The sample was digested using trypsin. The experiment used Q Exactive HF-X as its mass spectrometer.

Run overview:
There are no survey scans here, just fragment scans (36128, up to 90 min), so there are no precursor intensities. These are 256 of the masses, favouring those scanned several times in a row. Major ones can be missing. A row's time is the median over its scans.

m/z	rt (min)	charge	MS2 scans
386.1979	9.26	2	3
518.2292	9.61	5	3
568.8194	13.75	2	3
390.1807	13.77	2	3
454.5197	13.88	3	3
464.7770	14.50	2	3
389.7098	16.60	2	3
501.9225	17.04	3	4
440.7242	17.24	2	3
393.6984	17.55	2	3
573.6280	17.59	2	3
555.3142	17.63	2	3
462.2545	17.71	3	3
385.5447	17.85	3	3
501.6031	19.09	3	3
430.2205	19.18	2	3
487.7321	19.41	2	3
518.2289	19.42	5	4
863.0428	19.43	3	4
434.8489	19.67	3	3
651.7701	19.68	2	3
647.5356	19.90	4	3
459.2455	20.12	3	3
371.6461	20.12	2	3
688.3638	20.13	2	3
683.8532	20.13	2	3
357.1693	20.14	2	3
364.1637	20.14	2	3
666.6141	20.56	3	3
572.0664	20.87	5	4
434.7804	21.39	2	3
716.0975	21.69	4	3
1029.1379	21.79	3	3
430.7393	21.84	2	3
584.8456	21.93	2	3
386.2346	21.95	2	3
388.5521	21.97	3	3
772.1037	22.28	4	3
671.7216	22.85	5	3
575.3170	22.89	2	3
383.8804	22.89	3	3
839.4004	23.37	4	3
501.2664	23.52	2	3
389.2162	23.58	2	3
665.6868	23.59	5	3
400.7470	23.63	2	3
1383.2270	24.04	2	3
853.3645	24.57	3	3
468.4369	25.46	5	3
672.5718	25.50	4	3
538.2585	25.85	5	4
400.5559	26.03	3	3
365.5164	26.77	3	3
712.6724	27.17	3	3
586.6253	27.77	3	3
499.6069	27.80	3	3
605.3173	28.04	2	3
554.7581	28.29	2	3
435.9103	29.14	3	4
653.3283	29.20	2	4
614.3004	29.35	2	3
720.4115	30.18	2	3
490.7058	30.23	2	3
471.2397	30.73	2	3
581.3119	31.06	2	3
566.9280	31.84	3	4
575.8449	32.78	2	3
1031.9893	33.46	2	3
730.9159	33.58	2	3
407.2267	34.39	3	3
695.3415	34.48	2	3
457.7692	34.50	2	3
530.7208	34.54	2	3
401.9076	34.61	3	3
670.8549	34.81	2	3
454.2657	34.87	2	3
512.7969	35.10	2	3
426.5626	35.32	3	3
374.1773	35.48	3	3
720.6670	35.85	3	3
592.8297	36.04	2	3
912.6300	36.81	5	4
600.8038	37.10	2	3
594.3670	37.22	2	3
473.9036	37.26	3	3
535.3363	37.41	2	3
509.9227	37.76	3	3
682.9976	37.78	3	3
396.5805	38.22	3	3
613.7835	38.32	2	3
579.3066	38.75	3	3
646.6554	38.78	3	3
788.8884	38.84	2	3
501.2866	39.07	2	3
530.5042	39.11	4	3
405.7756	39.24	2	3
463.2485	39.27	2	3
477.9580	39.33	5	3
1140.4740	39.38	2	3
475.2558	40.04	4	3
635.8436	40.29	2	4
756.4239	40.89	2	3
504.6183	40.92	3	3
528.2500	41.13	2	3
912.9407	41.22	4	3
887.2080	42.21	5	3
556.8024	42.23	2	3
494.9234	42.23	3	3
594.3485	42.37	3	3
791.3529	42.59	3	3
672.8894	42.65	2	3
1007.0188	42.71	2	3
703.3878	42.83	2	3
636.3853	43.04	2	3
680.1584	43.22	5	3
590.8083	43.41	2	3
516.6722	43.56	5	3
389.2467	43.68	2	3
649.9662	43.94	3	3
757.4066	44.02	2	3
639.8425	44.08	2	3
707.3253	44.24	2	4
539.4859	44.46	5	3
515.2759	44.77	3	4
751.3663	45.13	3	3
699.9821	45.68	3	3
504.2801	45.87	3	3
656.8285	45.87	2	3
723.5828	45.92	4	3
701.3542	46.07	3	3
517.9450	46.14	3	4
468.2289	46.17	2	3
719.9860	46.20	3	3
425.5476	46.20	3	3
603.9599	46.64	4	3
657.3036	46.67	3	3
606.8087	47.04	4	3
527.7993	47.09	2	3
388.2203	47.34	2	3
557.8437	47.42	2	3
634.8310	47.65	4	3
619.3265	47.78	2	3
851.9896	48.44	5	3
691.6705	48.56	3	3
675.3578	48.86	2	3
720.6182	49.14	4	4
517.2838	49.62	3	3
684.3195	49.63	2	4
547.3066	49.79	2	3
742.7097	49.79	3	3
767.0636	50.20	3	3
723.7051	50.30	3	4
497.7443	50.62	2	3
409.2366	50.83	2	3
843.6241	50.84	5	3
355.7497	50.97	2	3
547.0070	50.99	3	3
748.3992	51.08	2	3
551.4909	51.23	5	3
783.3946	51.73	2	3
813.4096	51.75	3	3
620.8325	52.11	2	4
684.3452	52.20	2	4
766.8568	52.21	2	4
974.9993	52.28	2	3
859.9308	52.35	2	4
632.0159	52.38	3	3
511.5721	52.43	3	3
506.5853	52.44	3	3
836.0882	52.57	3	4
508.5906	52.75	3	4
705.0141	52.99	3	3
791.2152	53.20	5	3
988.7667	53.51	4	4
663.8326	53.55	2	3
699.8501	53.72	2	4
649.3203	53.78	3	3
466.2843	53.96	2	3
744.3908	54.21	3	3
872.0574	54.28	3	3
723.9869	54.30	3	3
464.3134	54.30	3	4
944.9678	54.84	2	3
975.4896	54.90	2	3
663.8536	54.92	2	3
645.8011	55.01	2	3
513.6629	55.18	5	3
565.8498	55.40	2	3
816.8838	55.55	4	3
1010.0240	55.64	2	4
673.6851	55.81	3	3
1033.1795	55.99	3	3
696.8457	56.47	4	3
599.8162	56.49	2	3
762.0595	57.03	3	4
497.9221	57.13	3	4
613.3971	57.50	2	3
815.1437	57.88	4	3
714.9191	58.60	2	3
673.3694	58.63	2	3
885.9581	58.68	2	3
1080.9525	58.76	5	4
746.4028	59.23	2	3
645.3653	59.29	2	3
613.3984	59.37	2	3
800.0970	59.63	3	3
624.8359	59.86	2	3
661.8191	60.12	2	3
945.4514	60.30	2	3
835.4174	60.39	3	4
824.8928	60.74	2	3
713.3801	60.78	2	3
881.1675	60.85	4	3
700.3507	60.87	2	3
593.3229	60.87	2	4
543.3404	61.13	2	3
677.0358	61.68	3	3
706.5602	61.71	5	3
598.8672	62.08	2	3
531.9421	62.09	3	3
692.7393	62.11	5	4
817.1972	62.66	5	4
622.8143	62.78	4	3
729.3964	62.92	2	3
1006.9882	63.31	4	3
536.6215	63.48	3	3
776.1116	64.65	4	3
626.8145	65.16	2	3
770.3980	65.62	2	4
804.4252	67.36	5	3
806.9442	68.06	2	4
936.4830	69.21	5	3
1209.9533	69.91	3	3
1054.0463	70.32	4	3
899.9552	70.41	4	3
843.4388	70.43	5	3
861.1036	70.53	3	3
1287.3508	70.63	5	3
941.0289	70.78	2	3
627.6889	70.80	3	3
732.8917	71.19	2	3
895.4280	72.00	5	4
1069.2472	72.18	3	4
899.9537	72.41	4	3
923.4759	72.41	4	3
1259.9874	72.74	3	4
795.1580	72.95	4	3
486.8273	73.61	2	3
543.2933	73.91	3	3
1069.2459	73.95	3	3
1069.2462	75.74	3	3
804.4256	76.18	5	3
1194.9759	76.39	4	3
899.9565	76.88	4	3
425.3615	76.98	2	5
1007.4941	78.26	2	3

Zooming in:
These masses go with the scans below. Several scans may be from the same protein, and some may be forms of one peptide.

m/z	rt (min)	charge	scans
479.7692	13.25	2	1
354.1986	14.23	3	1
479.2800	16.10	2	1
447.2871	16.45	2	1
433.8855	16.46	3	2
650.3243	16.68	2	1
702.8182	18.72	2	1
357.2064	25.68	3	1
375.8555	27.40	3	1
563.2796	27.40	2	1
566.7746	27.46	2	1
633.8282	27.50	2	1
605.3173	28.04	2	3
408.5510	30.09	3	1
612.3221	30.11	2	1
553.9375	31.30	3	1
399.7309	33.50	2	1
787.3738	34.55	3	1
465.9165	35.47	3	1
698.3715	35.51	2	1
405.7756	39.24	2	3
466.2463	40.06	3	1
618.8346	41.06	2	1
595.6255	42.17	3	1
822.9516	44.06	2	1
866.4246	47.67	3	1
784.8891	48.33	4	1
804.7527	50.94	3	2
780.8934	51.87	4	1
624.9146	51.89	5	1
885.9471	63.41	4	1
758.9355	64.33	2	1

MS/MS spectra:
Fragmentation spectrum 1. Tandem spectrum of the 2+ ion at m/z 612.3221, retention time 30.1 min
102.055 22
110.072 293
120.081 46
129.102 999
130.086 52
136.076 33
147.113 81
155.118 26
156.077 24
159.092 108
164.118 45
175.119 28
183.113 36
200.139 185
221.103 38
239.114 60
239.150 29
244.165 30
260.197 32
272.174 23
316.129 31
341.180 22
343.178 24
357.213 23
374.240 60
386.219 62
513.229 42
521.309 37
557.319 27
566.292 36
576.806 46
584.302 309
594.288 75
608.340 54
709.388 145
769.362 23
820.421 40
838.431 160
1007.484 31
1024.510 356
Assignments: 102.055 [imm E], 120.081 [imm F], 129.102 [y1-H2O], 130.086 [y1-NH3], 147.113 [y1], 159.092 [imm W], 183.113 [b2-NH3], 200.139 [b2], 260.197 [y2], 316.129 [int WE], 357.213 [y3-NH3], 374.240 [y3], 386.219 [b3], 521.309 [y4], 576.806 [y9++], 608.340 [y5], 709.388 [y6], 820.421 [y7-H2O], 838.431 [y7], 1007.484 [y8-NH3], 1024.510 [y8]
Proposed sequence: AKWETSFNLK
Confidence: 99%

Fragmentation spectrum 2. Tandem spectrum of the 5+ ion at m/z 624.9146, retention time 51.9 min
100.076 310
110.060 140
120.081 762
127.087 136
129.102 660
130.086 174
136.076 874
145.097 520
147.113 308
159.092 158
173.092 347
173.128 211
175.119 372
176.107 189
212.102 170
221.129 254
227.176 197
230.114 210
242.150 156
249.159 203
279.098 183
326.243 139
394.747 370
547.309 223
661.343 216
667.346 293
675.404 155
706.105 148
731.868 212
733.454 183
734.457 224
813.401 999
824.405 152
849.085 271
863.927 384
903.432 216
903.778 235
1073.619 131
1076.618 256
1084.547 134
Assignments: 129.102 [y1-H2O], 130.086 [y1-NH3], 136.076 [imm Y], 145.097 [a2], 147.113 [y1], 173.092 [b2], 212.102 [b3-H2O], 230.114 [b3], 242.150 [int GAL], 394.747 [y7++], 547.309 [y5], 675.404 [y6], 1073.619 [y10]
Proposed sequence: ATGALYDYVNKYHQEYMGLDLKDATLK
Confidence: 90%

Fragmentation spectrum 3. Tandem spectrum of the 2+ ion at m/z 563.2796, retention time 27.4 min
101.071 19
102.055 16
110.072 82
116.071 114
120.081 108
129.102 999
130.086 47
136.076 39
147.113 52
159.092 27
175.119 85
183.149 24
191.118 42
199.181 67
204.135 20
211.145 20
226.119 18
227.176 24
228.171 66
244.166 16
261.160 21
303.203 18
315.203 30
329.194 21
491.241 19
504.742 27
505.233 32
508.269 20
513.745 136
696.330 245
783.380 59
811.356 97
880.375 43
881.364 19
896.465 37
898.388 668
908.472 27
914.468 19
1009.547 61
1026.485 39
Assignments: 120.081 [imm F], 159.092 [imm W], 175.119 [y1], 211.145 [b2-NH3], 228.171 [b2], 315.203 [b3], 491.241 [y3-NH3], 504.742 [y8-H2O++], 505.233 [y8-NH3++], 508.269 [y3], 513.745 [y8++], 696.330 [y5], 811.356 [y6], 880.375 [y7-H2O], 881.364 [y7-NH3], 898.388 [y7], 1026.485 [y8]
Proposed sequence: VKSDGMWFR
Confidence: 99%

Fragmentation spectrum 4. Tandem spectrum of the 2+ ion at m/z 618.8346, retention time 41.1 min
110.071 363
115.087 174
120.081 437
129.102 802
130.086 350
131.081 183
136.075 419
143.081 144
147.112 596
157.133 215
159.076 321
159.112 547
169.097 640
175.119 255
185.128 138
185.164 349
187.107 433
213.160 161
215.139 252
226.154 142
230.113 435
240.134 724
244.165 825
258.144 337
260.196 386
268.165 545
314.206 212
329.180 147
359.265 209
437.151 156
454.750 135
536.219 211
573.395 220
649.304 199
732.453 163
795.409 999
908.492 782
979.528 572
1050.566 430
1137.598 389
Assignments: 115.087 [int AA-CO], 129.102 [y1-H2O], 130.086 [y1-NH3], 131.081 [int SA-CO], 143.081 [int AA], 147.112 [y1], 157.133 [int AL-CO], 159.076 [int SA], 159.112 [a2], 169.097 [b2-H2O], 185.128 [int AL], 185.164 [int LV-CO], 187.107 [b2], 213.160 [int LV], 215.139 [int TL], 230.113 [int SAA], 240.134 [b3-H2O], 258.144 [b3], 260.196 [y2], 314.206 [int TLV], 329.180 [b4], 359.265 [y3], 437.151 [int LC[Cysteinyl]T], 454.750 [y7++], 536.219 [int C[Cysteinyl]TLV], 573.395 [y5], 795.409 [y6], 908.492 [y7], 979.528 [y8], 1050.566 [y9], 1137.598 [y10]
Proposed sequence: VSAALC[Cysteinyl]TLVLK
Confidence: 90%

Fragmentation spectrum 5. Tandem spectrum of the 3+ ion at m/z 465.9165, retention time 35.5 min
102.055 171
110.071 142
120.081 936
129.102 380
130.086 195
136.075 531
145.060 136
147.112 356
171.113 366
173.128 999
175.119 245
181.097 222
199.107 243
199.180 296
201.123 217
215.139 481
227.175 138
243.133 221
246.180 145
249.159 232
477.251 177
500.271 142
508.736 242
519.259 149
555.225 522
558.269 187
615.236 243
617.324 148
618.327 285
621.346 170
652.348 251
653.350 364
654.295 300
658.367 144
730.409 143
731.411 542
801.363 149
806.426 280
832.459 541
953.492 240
Assignments: 102.055 [imm E], 120.081 [imm F], 129.102 [y1-H2O], 130.086 [y1-NH3], 147.112 [y1], 173.128 [a2], 201.123 [b2], 477.251 [y8++], 621.346 [y5], 806.426 [y7], 953.492 [y8]
Proposed sequence: SIEIFGQFNGRK
Confidence: 90%

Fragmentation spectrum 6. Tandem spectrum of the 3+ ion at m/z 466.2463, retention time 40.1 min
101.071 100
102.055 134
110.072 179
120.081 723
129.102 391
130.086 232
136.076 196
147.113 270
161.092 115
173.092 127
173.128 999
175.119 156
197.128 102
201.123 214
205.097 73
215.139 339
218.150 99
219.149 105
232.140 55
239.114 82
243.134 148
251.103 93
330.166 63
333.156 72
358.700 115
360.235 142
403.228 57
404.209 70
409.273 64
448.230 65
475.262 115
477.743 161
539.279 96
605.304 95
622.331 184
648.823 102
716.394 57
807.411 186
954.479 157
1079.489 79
Against scan 5, this peptide measures about 0.99 Da heavier. Shared peaks include scan 5's b2 and y1. Shifted by that mass, divided by the ion's charge: scan 5's y5 to 622.331, y7 to 807.411, y8 to 954.479, y8++ to 477.743.
Assignments: 101.071 [imm Q], 102.055 [imm E], 120.081 [imm F], 129.102 [y1-H2O], 130.086 [y1-NH3], 147.113 [y1], 173.128 [a2], 201.123 [b2], 205.097 [int FG], 215.139 [int IE-CO], 243.134 [int IE], 330.166 [b3], 333.156 [int FGQ], 360.235 [y3], 404.209 [y7++], 475.262 [y4], 477.743 [y8++], 605.304 [y5-NH3], 622.331 [y5], 807.411 [y7], 954.479 [y8]
Proposed sequence: SIEIFGQFN[Deamidated]GRK
Confidence: 99%

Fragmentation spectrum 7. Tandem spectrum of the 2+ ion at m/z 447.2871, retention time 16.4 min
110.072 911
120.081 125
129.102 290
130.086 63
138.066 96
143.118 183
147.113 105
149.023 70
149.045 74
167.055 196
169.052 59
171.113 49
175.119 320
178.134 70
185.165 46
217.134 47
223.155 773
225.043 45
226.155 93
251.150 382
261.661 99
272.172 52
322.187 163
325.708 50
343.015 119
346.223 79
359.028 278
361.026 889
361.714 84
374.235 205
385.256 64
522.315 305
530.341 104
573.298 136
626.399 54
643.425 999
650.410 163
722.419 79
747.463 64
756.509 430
Assignments: 110.072 [imm H], 175.119 [y1], 223.155 [a2], 251.150 [b2], 346.223 [b3-H2O], 530.341 [y4], 626.399 [y5-NH3], 643.425 [y5], 756.509 [y6]
Proposed sequence: HILNIKR
Confidence: 99%

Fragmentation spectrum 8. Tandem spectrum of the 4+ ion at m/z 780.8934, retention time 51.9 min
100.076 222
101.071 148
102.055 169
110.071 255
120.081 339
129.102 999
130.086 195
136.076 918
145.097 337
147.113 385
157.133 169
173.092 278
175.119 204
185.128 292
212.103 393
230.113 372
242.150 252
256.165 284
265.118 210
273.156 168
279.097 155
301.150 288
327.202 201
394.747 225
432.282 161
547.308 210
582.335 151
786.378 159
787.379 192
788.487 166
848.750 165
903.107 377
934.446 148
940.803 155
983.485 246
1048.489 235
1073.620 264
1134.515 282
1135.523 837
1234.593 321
Same neutral mass as scan 2, at another charge and at about the same time. Shared peaks include scan 2's b2, b3, y1, y5, y7++ and y10.
Assignments: 101.071 [imm Q], 102.055 [imm E], 110.071 [imm H], 129.102 [y1-H2O], 130.086 [y1-NH3], 136.076 [imm Y], 145.097 [a2], 147.113 [y1], 173.092 [b2], 212.103 [b3-H2O], 230.113 [b3], 242.150 [int GAL], 273.156 [a4], 279.097 [int YD], 301.150 [b4], 394.747 [y7++], 432.282 [y4], 547.308 [y5], 788.487 [y7], 848.750 [y21+++], 903.107 [y22+++], 940.803 [y23+++], 983.485 [y25+++], 1073.620 [y10]
Proposed sequence: ATGALYDYVNKYHQEYMGLDLKDATLK
Confidence: 90%
Likely co-fragmented peptide: LAAAVSNFGYDLYR, charge 2, m/z 780.40; its peaks: 175.119 [y1], 185.128 [b2], 256.165 [b3], 327.202 [b4], 786.378 [y6], 1134.515 [y9]

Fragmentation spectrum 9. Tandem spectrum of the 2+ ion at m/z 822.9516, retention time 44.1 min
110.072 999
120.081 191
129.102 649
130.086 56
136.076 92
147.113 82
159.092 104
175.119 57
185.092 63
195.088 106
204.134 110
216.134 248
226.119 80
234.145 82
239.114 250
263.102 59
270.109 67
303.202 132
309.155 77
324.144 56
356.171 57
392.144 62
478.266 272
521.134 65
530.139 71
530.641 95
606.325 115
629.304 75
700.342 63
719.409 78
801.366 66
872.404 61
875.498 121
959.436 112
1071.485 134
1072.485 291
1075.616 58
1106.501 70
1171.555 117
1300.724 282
Assignments: 120.081 [imm F], 129.102 [y1-H2O], 130.086 [y1-NH3], 147.113 [y1], 216.134 [y2-H2O], 226.119 [int GAP], 234.145 [y2], 478.266 [y4], 606.325 [y6], 719.409 [y7], 875.498 [y9], 1075.616 [y11], 1300.724 [y13]
Proposed sequence: [Acetyl]-SSKPQSIGVIGAPFSK
Confidence: 98%

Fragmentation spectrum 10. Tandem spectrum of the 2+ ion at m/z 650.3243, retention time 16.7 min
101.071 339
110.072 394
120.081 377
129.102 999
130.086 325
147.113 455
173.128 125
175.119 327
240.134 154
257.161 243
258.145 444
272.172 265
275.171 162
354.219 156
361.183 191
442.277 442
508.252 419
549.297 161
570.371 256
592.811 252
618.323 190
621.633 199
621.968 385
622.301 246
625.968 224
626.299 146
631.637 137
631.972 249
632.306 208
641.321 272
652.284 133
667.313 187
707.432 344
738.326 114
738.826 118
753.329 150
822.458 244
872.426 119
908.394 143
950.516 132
Assignments: 101.071 [imm Q], 110.072 [imm H], 120.081 [imm F], 175.119 [y1], 272.172 [y2], 354.219 [y6++], 442.277 [y4], 549.297 [y9++], 570.371 [y5], 592.811 [y10++], 641.321 [precursor-H2O++], 707.432 [y6], 822.458 [y7], 950.516 [y8]
Proposed sequence: DSFQDHKGLPR
Confidence: 99%

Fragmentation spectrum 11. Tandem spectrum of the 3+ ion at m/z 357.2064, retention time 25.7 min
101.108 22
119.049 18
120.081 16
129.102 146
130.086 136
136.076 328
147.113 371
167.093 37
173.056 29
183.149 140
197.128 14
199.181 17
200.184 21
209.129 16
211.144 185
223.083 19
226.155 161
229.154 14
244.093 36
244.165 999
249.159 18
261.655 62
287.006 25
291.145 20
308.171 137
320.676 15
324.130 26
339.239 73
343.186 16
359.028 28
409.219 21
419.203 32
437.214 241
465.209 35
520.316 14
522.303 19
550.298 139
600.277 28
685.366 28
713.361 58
Assignments: 101.108 [imm K], 129.102 [y1-H2O], 130.086 [y1-NH3], 136.076 [imm Y], 147.113 [y1], 183.149 [int LP-CO], 211.144 [int LP], 226.155 [y2-H2O], 244.165 [y2], 308.171 [b2], 324.130 [int H[Carbamidomethyl]E], 339.239 [y3-H2O], 409.219 [a3], 419.203 [b3-H2O], 437.214 [b3], 520.316 [y4], 522.303 [a4], 550.298 [b4], 600.277 [int H[Carbamidomethyl]ELY], 685.366 [a5], 713.361 [b5]
Proposed sequence: IH[Carbamidomethyl]ELYLPK
Confidence: 75%

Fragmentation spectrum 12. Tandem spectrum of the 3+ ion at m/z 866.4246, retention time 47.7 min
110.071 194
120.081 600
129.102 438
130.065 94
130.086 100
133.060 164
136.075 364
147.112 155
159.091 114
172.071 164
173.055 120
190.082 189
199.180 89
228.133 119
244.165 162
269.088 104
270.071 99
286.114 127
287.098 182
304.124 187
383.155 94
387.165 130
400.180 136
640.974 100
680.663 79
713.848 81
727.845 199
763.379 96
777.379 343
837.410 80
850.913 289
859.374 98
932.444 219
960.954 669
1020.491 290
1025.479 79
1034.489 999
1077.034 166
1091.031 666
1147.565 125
Assignments: 110.071 [imm H], 120.081 [imm F], 133.060 [y1], 136.075 [imm Y], 172.071 [y2-H2O], 173.055 [y2-NH3], 190.082 [y2], 228.133 [int LN], 286.114 [y3-H2O], 287.098 [y3-NH3], 304.124 [y3], 400.180 [y4-NH3], 727.845 [b13++], 777.379 [b14++], 850.913 [b15++], 859.374 [b7], 932.444 [b16++], 960.954 [b17++], 1025.479 [b18-H2O++], 1034.489 [b18++], 1091.031 [b19++], 1147.565 [b20++]
Proposed sequence: LDREESEKGTTHAVFYGFLLNGN
Confidence: 98%

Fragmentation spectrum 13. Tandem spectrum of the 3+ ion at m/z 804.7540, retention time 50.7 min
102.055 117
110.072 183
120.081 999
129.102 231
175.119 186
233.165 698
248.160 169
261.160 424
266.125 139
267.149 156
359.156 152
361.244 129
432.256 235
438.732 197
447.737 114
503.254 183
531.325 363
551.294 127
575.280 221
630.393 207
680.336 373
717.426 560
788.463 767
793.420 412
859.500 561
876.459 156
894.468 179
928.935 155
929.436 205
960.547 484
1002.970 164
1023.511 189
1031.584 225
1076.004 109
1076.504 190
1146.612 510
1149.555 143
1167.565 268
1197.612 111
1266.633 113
Assignments: 102.055 [imm E], 110.072 [imm H], 175.119 [y1], 266.125 [b2], 359.156 [int SGVD], 432.256 [y4], 438.732 [b8-H2O++], 447.737 [b8++], 503.254 [b9-H2O++], 531.325 [y5], 551.294 [b5], 575.280 [b11-H2O++], 630.393 [y6], 680.336 [b6], 717.426 [y7], 788.463 [y8], 793.420 [b7], 859.500 [y9], 876.459 [b8-H2O], 894.468 [b8], 960.547 [y10], 1023.511 [b9], 1031.584 [y11], 1146.612 [y12], 1149.555 [b11-H2O], 1167.565 [b11], 1266.633 [b12]
Proposed sequence: HQATLELTESGVDATAASVVSVAR
Confidence: 99%

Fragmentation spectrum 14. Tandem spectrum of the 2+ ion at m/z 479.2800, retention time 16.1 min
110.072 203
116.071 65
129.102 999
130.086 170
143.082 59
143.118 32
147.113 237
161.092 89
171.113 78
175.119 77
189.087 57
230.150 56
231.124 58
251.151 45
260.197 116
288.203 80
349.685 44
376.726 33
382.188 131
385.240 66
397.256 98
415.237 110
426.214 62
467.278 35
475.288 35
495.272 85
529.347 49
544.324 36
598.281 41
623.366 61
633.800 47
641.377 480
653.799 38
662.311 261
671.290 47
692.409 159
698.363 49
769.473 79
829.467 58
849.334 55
Assignments: 110.072 [imm H], 129.102 [y1-H2O], 130.086 [y1-NH3], 147.113 [y1], 161.092 [a2], 189.087 [b2], 260.197 [y2], 349.685 [b6++], 376.726 [y6-NH3++], 382.188 [int PFH], 385.240 [y6++], 397.256 [y3], 495.272 [int PFHL], 544.324 [y4], 641.377 [y5], 698.363 [b6], 769.473 [y6]
Proposed sequence: STKPFHLK
Confidence: 99%

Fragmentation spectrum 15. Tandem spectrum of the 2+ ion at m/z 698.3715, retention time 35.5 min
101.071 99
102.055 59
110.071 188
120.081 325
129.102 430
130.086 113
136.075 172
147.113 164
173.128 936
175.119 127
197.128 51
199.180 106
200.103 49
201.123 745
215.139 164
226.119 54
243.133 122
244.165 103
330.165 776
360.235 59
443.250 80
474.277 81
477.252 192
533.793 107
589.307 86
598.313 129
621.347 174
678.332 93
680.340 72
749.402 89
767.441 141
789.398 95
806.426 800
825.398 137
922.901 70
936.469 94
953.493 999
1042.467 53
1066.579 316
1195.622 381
The same neutral mass as scan 5, at another charge and at about the same time. The peaks in common include scan 5's b2, y1, y5, y7, y8 and y8++.
Assignments: 101.071 [imm Q], 102.055 [imm E], 120.081 [imm F], 129.102 [y1-H2O], 130.086 [y1-NH3], 147.113 [y1], 173.128 [a2], 201.123 [b2], 215.139 [int IE-CO], 243.133 [int IE], 330.165 [b3], 360.235 [y3], 443.250 [b4], 474.277 [y4], 477.252 [y8++], 533.793 [y9++], 589.307 [y10-H2O++], 598.313 [y10++], 621.347 [y5], 749.402 [y6], 789.398 [y7-NH3], 806.426 [y7], 936.469 [y8-NH3], 953.493 [y8], 1066.579 [y9], 1195.622 [y10]
Proposed sequence: SIEIFGQFNGRK
Confidence: 99%

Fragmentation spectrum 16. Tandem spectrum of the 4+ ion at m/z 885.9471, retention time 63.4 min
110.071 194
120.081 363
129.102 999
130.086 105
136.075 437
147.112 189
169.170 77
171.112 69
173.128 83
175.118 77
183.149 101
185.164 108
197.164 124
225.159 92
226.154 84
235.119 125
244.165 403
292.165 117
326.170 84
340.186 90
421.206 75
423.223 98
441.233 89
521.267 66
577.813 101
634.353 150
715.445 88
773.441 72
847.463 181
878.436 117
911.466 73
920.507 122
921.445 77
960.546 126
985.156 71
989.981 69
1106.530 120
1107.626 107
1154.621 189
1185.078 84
Assignments: 110.071 [imm H], 120.081 [imm F], 129.102 [y1-H2O], 130.086 [y1-NH3], 136.075 [imm Y], 147.112 [y1], 226.154 [y2-H2O], 235.119 [int PH], 244.165 [y2], 292.165 [b2], 340.186 [int IEP], 421.206 [b3], 577.813 [y10++], 634.353 [y11++], 773.441 [y7], 920.507 [y8], 1154.621 [y10], 1185.078 [b20-NH3++]
Proposed sequence: YKEDFSTTGTAYFEIKEYVLPHFSISIEPK as its M+1 isotope
Confidence: 90%

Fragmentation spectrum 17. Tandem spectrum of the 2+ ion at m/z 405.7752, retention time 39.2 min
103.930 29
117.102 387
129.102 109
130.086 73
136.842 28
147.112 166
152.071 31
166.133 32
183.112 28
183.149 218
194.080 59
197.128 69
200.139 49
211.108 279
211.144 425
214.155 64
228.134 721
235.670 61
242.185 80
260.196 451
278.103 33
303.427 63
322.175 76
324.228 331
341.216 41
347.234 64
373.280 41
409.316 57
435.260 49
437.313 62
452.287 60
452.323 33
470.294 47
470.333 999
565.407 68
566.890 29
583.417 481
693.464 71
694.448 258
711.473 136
Assignments: 129.102 [y1-H2O], 130.086 [y1-NH3], 147.112 [y1], 183.149 [int IP-CO], 200.139 [a2], 211.108 [b2-NH3], 211.144 [int IP], 228.134 [b2], 235.670 [y4++], 242.185 [y2-H2O], 260.196 [y2], 324.228 [int IPI], 341.216 [b3], 373.280 [y3], 437.313 [int IPIL], 452.287 [int QIPI], 452.323 [y4-H2O], 470.333 [y4], 583.417 [y5], 694.448 [y6-NH3], 711.473 [y6]
Proposed sequence: VQIPILK
Confidence: 99%

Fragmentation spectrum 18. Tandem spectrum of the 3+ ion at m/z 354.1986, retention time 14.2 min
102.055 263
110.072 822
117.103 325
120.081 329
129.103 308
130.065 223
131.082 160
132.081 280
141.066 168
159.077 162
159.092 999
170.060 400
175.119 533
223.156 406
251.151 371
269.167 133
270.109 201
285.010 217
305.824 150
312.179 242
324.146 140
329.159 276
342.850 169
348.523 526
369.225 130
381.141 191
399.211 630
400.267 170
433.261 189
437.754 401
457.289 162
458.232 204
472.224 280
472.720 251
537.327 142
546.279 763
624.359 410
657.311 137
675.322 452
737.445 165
Assignments: 110.072 [imm H], 129.103 [y1-H2O], 159.092 [imm W], 269.167 [y4++], 324.146 [b2], 348.523 [precursor-NH3+++], 369.225 [y6++], 400.267 [y3], 437.754 [y7++], 537.327 [y4], 624.359 [y5], 737.445 [y6]
Proposed sequence: WHLSHRPK
Confidence: 98%

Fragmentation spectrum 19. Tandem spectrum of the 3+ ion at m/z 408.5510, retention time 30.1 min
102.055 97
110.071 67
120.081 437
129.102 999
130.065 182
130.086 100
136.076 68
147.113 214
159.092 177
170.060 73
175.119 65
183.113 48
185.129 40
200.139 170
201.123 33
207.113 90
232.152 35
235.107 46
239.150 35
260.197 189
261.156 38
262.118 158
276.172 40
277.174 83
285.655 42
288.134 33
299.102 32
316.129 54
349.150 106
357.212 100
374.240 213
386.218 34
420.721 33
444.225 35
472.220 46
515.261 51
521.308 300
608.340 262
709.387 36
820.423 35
The same neutral mass as scan 1, in a different charge state and at about the same time. Shared peaks include scan 1's b2, b3, y1, y2, y3, y4, y5 and y6.
Assignments: 102.055 [imm E], 120.081 [imm F], 129.102 [y1-H2O], 130.086 [y1-NH3], 147.113 [y1], 159.092 [imm W], 183.113 [b2-NH3], 200.139 [b2], 207.113 [int SF-CO], 235.107 [int SF], 260.197 [y2], 261.156 [y4++], 262.118 [int FN], 288.134 [int WE-CO], 316.129 [int WE], 349.150 [int SFN], 357.212 [y3-NH3], 374.240 [y3], 386.218 [b3], 444.225 [int KWE], 515.261 [b4], 521.308 [y4], 608.340 [y5], 709.387 [y6], 820.423 [y7-H2O]
Proposed sequence: AKWETSFNLK
Confidence: 99%

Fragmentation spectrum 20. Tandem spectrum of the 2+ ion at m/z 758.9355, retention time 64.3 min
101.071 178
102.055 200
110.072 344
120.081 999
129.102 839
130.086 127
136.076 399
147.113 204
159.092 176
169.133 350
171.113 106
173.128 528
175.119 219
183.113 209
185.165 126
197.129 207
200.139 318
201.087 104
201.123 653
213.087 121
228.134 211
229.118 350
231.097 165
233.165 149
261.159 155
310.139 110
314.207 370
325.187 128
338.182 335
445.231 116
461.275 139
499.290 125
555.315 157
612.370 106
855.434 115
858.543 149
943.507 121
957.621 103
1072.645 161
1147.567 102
Assignments: 102.055 [imm E], 120.081 [imm F], 173.128 [a2], 183.113 [b2-H2O], 201.123 [b2], 229.118 [y2-H2O], 314.207 [b3], 445.231 [y4], 461.275 [b4], 858.543 [b8], 943.507 [y9], 1072.645 [b10]
Proposed sequence: SILFLGKVVDPTEV
Confidence: 99%

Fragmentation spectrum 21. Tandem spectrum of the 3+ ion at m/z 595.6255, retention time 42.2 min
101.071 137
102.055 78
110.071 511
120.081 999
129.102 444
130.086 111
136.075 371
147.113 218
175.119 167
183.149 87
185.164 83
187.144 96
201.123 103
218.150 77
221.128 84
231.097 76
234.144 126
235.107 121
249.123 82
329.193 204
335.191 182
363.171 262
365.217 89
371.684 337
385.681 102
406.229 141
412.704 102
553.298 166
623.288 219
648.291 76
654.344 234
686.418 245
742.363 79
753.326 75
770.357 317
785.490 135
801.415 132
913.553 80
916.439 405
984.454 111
Assignments: 101.071 [imm Q], 110.071 [imm H], 120.081 [imm F], 129.102 [y1-H2O], 130.086 [y1-NH3], 147.113 [y1], 221.128 [int FT-CO], 234.144 [y2], 249.123 [int FT], 335.191 [y3], 385.681 [b7++], 406.229 [y4], 553.298 [y5], 623.288 [b6], 654.344 [y6], 742.363 [a7], 753.326 [b7-NH3], 770.357 [b7], 801.415 [y7], 916.439 [y8], 984.454 [b9]
Proposed sequence: GSVHQNFVDFTFATSK
Confidence: 99%

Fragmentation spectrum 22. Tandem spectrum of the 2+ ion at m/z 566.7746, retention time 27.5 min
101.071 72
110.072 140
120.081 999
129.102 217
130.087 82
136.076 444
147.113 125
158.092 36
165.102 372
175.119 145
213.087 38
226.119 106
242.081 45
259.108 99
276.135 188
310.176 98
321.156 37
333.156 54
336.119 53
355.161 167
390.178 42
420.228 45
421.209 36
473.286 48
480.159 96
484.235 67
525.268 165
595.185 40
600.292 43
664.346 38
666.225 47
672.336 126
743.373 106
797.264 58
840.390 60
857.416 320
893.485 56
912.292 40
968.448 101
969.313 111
Assignments: 101.071 [imm Q], 120.081 [imm F], 129.102 [y1-H2O], 130.087 [y1-NH3], 136.076 [imm Y], 147.113 [y1], 259.108 [b2-NH3], 276.135 [b2], 310.176 [y2], 333.156 [int NAF], 390.178 [b3], 420.228 [y3-H2O], 421.209 [y3-NH3], 484.235 [y8-H2O++], 525.268 [y4], 672.336 [y5], 743.373 [y6], 840.390 [y7-NH3], 857.416 [y7], 968.448 [y8-NH3]
Proposed sequence: FQNAFSQYK
Confidence: 99%

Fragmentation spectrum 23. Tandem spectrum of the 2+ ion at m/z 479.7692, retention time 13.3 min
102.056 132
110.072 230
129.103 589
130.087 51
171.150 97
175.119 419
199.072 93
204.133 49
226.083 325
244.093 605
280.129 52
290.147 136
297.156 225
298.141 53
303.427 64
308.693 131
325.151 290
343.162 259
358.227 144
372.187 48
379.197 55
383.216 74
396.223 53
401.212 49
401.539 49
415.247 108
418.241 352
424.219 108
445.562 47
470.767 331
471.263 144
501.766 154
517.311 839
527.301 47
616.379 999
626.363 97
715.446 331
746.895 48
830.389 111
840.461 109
Assignments: 102.056 [a1], 175.119 [y1], 226.083 [b2-H2O], 244.093 [b2], 290.147 [y2], 308.693 [y5++], 325.151 [b3-H2O], 343.162 [b3], 358.227 [y6++], 401.212 [y3-NH3], 415.247 [y7++], 418.241 [y3], 424.219 [b4-H2O], 470.767 [precursor-H2O++], 517.311 [y4], 616.379 [y5], 715.446 [y6]
Proposed sequence: ENVVVKDR
Confidence: 99%

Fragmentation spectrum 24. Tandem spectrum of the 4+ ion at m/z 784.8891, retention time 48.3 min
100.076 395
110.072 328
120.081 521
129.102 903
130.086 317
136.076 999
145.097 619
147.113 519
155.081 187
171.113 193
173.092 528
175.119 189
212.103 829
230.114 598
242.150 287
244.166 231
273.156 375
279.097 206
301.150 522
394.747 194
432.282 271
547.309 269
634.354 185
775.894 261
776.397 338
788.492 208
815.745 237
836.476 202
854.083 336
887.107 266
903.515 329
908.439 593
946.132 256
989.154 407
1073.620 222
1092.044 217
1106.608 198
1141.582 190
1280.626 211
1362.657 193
Relative to scan 8, this peptide measures about 15.98 Da heavier. The peaks in common include that scan's b3, b4, y1, y4, y5, y7, y7++ and y10. Moved by the same mass, divided by the ion's charge: that scan's y21+++ to 854.083, y22+++ to 908.439, y23+++ to 946.132.
Assignments: 110.072 [imm H], 129.102 [y1-H2O], 130.086 [y1-NH3], 136.076 [imm Y], 145.097 [a2], 147.113 [y1], 155.081 [b2-H2O], 171.113 [int GL], 173.092 [b2], 212.103 [b3-H2O], 230.114 [b3], 242.150 [int GAL], 273.156 [a4], 279.097 [int YD], 301.150 [b4], 394.747 [y7++], 432.282 [y4], 547.309 [y5], 788.492 [y7], 815.745 [y20+++], 854.083 [y21+++], 903.515 [y8], 908.439 [y22+++], 946.132 [y23+++], 1073.620 [y10], 1092.044 [y18++], 1141.582 [y19++], 1280.626 [y21++]
Proposed sequence: ATGALYDYVNKYHQEYM[Oxidation]GLDLKDATLK
Confidence: 99%

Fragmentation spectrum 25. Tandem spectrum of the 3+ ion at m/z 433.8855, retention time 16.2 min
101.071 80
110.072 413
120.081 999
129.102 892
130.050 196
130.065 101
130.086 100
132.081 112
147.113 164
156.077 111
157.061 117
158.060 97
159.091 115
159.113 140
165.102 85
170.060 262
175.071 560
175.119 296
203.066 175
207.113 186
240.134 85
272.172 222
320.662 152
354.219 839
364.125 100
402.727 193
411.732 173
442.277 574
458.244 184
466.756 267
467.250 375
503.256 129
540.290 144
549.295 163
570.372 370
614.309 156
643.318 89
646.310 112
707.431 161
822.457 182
The same neutral mass as scan 10, at another charge and at about the same time. Shared peaks include scan 10's y1, y2, y4, y5, y6, y6++, y7 and y9++.
Assignments: 101.071 [imm Q], 110.072 [imm H], 120.081 [imm F], 175.071 [a2], 175.119 [y1], 203.066 [b2], 272.172 [y2], 354.219 [y6++], 402.727 [y7-H2O++], 411.732 [y7++], 442.277 [y4], 466.756 [y8-H2O++], 467.250 [y8-NH3++], 540.290 [y9-H2O++], 549.295 [y9++], 570.372 [y5], 707.431 [y6], 822.457 [y7]
Proposed sequence: DSFQDHKGLPR
Confidence: 99%

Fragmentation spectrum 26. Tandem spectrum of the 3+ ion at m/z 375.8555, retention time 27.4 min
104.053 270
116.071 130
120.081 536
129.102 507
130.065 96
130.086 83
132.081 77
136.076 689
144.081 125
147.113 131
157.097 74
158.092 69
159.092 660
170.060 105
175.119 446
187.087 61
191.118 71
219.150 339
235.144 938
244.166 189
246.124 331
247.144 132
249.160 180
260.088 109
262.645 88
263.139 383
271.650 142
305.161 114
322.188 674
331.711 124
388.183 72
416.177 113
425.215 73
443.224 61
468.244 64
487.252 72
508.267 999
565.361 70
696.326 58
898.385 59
The same neutral mass as scan 3, in a different charge state and at about the same time. Shared peaks include that scan's y1, y3, y5 and y7.
Assignments: 104.053 [imm M], 120.081 [imm F], 158.092 [y1-NH3], 159.092 [imm W], 175.119 [y1], 246.124 [y3-NH3++], 260.088 [int SDG], 305.161 [y2-NH3], 322.188 [y2], 388.183 [int KSDG], 487.252 [b5], 508.267 [y3], 696.326 [y5], 898.385 [y7]
Proposed sequence: VKSDGMWFR
Confidence: 99%

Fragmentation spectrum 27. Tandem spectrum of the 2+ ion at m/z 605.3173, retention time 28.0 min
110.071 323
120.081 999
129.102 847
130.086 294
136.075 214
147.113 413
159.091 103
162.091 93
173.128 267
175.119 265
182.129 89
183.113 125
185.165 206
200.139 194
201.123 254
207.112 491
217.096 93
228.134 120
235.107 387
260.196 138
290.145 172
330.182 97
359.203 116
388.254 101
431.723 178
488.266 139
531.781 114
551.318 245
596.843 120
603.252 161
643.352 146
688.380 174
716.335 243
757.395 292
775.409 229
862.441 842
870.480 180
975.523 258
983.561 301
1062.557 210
Assignments: 110.071 [imm H], 120.081 [imm F], 129.102 [y1-H2O], 130.086 [y1-NH3], 136.075 [imm Y], 147.113 [y1], 173.128 [int SI-CO], 183.113 [int SI-H2O], 201.123 [int SI], 207.112 [a2], 217.096 [b2-H2O], 235.107 [b2], 260.196 [y2], 330.182 [b3-H2O], 388.254 [y3], 431.723 [y7++], 488.266 [y8++], 531.781 [y9++], 551.318 [y4], 688.380 [y5], 757.395 [y6-H2O], 775.409 [y6], 862.441 [y7], 975.523 [y8], 1062.557 [y9]
Proposed sequence: FSISSHYQLK
Confidence: 99%
Likely co-fragmented peptide: QVLLNGVQPSR, charge 2, m/z 605.85; its peaks: 175.119 [y1], 228.134 [b2], 359.203 [y3], 643.352 [y6], 870.480 [y8], 983.561 [y9]

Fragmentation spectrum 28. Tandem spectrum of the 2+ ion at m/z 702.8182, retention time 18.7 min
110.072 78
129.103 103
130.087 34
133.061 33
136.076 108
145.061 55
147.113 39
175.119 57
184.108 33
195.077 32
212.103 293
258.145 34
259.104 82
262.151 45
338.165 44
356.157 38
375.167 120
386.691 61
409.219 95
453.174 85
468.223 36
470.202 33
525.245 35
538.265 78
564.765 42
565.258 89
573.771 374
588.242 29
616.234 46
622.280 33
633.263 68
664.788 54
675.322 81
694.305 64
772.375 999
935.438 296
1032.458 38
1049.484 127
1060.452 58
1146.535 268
Assignments: 110.072 [imm H], 136.076 [imm Y], 145.061 [b2], 175.119 [y1], 184.108 [int NP-CO], 212.103 [int NP], 259.104 [b3], 262.151 [y2], 356.157 [b4], 375.167 [int PNY], 386.691 [y6++], 409.219 [y3], 453.174 [b5-NH3], 468.223 [y7++], 470.202 [b5], 525.245 [y8++], 538.265 [y4], 564.765 [y9-H2O++], 565.258 [y9-NH3++], 573.771 [y9++], 616.234 [b6-NH3], 622.280 [y10-NH3++], 633.263 [b6], 675.322 [y5], 694.305 [precursor-NH3++], 772.375 [y6], 935.438 [y7], 1032.458 [y8-NH3], 1049.484 [y8], 1146.535 [y9]
Proposed sequence: SGNPNYPHEFSR
Confidence: 99%

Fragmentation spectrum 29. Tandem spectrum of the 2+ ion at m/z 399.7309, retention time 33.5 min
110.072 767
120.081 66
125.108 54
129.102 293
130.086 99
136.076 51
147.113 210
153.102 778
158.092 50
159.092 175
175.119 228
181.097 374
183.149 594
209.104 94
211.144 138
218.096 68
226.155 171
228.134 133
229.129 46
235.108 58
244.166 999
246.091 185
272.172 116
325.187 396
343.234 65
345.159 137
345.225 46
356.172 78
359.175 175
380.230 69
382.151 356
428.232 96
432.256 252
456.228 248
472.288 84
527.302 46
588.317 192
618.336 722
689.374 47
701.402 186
Assignments: 129.102 [y1-H2O], 130.086 [y1-NH3], 147.113 [y1], 183.149 [a2], 211.144 [b2], 226.155 [y2-H2O], 229.129 [y4-NH3++], 244.166 [y2], 325.187 [b3], 343.234 [y3], 345.159 [int NMV], 359.175 [int LNM], 428.232 [a4], 456.228 [b4], 588.317 [y5], 701.402 [y6]
Proposed sequence: PLNMVPK
Confidence: 99%

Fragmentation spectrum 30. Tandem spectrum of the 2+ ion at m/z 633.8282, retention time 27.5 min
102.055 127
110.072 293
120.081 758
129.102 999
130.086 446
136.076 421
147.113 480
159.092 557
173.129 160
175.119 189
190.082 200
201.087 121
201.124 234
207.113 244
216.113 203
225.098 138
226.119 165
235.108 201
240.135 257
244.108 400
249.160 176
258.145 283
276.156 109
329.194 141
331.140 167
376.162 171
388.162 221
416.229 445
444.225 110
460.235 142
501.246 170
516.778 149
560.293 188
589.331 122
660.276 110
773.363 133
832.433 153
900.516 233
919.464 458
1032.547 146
Relative to scan 27, this peptide measures about 57.02 Da heavier. Recurring here: scan 27's b2 and y1. Moved by the same mass, divided by the ion's charge: that scan's y6 to 832.433, y7 to 919.464, y7++ to 460.235, y8 to 1032.547, y8++ to 516.778.
Assignments: 110.072 [imm H], 120.081 [imm F], 129.102 [y1-H2O], 130.086 [y1-NH3], 136.076 [imm Y], 147.113 [y1], 207.113 [a2], 235.108 [b2], 460.235 [y7++], 516.778 [y8++], 560.293 [y9++], 832.433 [y6], 919.464 [y7], 1032.547 [y8]
Proposed sequence: FSISSH[Carbamidomethyl]YQLK
Confidence: 70%

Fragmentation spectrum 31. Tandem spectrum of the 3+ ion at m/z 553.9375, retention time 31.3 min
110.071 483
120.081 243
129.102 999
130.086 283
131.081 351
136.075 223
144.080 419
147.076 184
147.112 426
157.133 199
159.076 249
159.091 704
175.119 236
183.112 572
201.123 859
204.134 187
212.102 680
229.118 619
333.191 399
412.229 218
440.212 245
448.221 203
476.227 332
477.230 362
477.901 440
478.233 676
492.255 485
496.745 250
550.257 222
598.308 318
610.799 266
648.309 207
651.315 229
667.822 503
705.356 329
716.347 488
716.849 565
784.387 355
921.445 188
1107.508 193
Assignments: 110.071 [imm H], 129.102 [y1-H2O], 130.086 [y1-NH3], 147.112 [y1], 159.091 [imm W], 201.123 [a2], 212.102 [int PN], 229.118 [b2], 333.191 [y2], 440.212 [b4], 477.901 [y11+++], 478.233 [y11+++ 13C], 496.745 [y7++], 598.308 [y4], 610.799 [y9++], 648.309 [int PNLDAH], 667.822 [y10++], 716.347 [y11++], 716.849 [y11++ 13C], 784.387 [y5], 921.445 [y6], 1107.508 [y8]
Proposed sequence: LDPNLDAHWHQWK
Confidence: 99%

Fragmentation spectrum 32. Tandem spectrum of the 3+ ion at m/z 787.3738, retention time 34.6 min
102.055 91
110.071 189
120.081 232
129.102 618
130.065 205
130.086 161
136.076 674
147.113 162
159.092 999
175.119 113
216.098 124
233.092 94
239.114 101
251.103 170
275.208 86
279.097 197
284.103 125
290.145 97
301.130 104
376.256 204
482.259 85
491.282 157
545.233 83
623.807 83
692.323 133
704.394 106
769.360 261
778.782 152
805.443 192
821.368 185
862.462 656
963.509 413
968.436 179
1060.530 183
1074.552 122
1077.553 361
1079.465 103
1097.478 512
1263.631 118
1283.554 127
Assignments: 102.055 [imm E], 120.081 [imm F], 129.102 [y1-H2O], 130.086 [y1-NH3], 136.076 [imm Y], 147.113 [y1], 159.092 [imm W], 216.098 [int NT], 251.103 [a2], 275.208 [y2], 279.097 [b2], 301.130 [int WN], 376.256 [y3], 482.259 [y9++], 491.282 [y4], 623.807 [y11-NH3++], 692.323 [b6], 704.394 [y6], 805.443 [y7], 821.368 [b7], 862.462 [y8], 963.509 [y9], 968.436 [b8], 1060.530 [y10-NH3], 1077.553 [y10], 1079.465 [b9-H2O], 1097.478 [b9], 1263.631 [y11], 1283.554 [b10]
Proposed sequence: YDGDKIEFEWNTGTNVDTKK
Confidence: 99%

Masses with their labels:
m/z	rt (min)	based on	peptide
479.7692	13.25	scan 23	ENVVVKDR
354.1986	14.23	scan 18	WHLSHRPK
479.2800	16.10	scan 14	STKPFHLK
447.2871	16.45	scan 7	HILNIKR
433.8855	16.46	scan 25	DSFQDHKGLPR
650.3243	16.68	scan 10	DSFQDHKGLPR
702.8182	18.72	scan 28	SGNPNYPHEFSR
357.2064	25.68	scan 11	IH[Carbamidomethyl]ELYLPK (uncertain)
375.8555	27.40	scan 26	VKSDGMWFR
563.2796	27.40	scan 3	VKSDGMWFR
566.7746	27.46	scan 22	FQNAFSQYK
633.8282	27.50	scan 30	FSISSH[Carbamidomethyl]YQLK (uncertain)
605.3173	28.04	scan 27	FSISSHYQLK
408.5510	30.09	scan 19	AKWETSFNLK
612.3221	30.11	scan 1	AKWETSFNLK
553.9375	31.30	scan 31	LDPNLDAHWHQWK
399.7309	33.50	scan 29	PLNMVPK
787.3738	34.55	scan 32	YDGDKIEFEWNTGTNVDTKK
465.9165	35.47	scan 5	SIEIFGQFNGRK
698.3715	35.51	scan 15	SIEIFGQFNGRK
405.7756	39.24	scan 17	VQIPILK
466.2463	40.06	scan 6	SIEIFGQFN[Deamidated]GRK
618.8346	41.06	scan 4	VSAALC[Cysteinyl]TLVLK
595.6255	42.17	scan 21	GSVHQNFVDFTFATSK
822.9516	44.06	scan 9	[Acetyl]-SSKPQSIGVIGAPFSK
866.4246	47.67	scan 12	LDREESEKGTTHAVFYGFLLNGN
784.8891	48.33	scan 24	ATGALYDYVNKYHQEYM[Oxidation]GLDLKDATLK
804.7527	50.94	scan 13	HQATLELTESGVDATAASVVSVAR
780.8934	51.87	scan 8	ATGALYDYVNKYHQEYMGLDLKDATLK
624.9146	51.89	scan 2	ATGALYDYVNKYHQEYMGLDLKDATLK
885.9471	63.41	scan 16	YKEDFSTTGTAYFEIKEYVLPHFSISIEPK as its M+1 isotope
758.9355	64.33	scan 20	SILFLGKVVDPTEV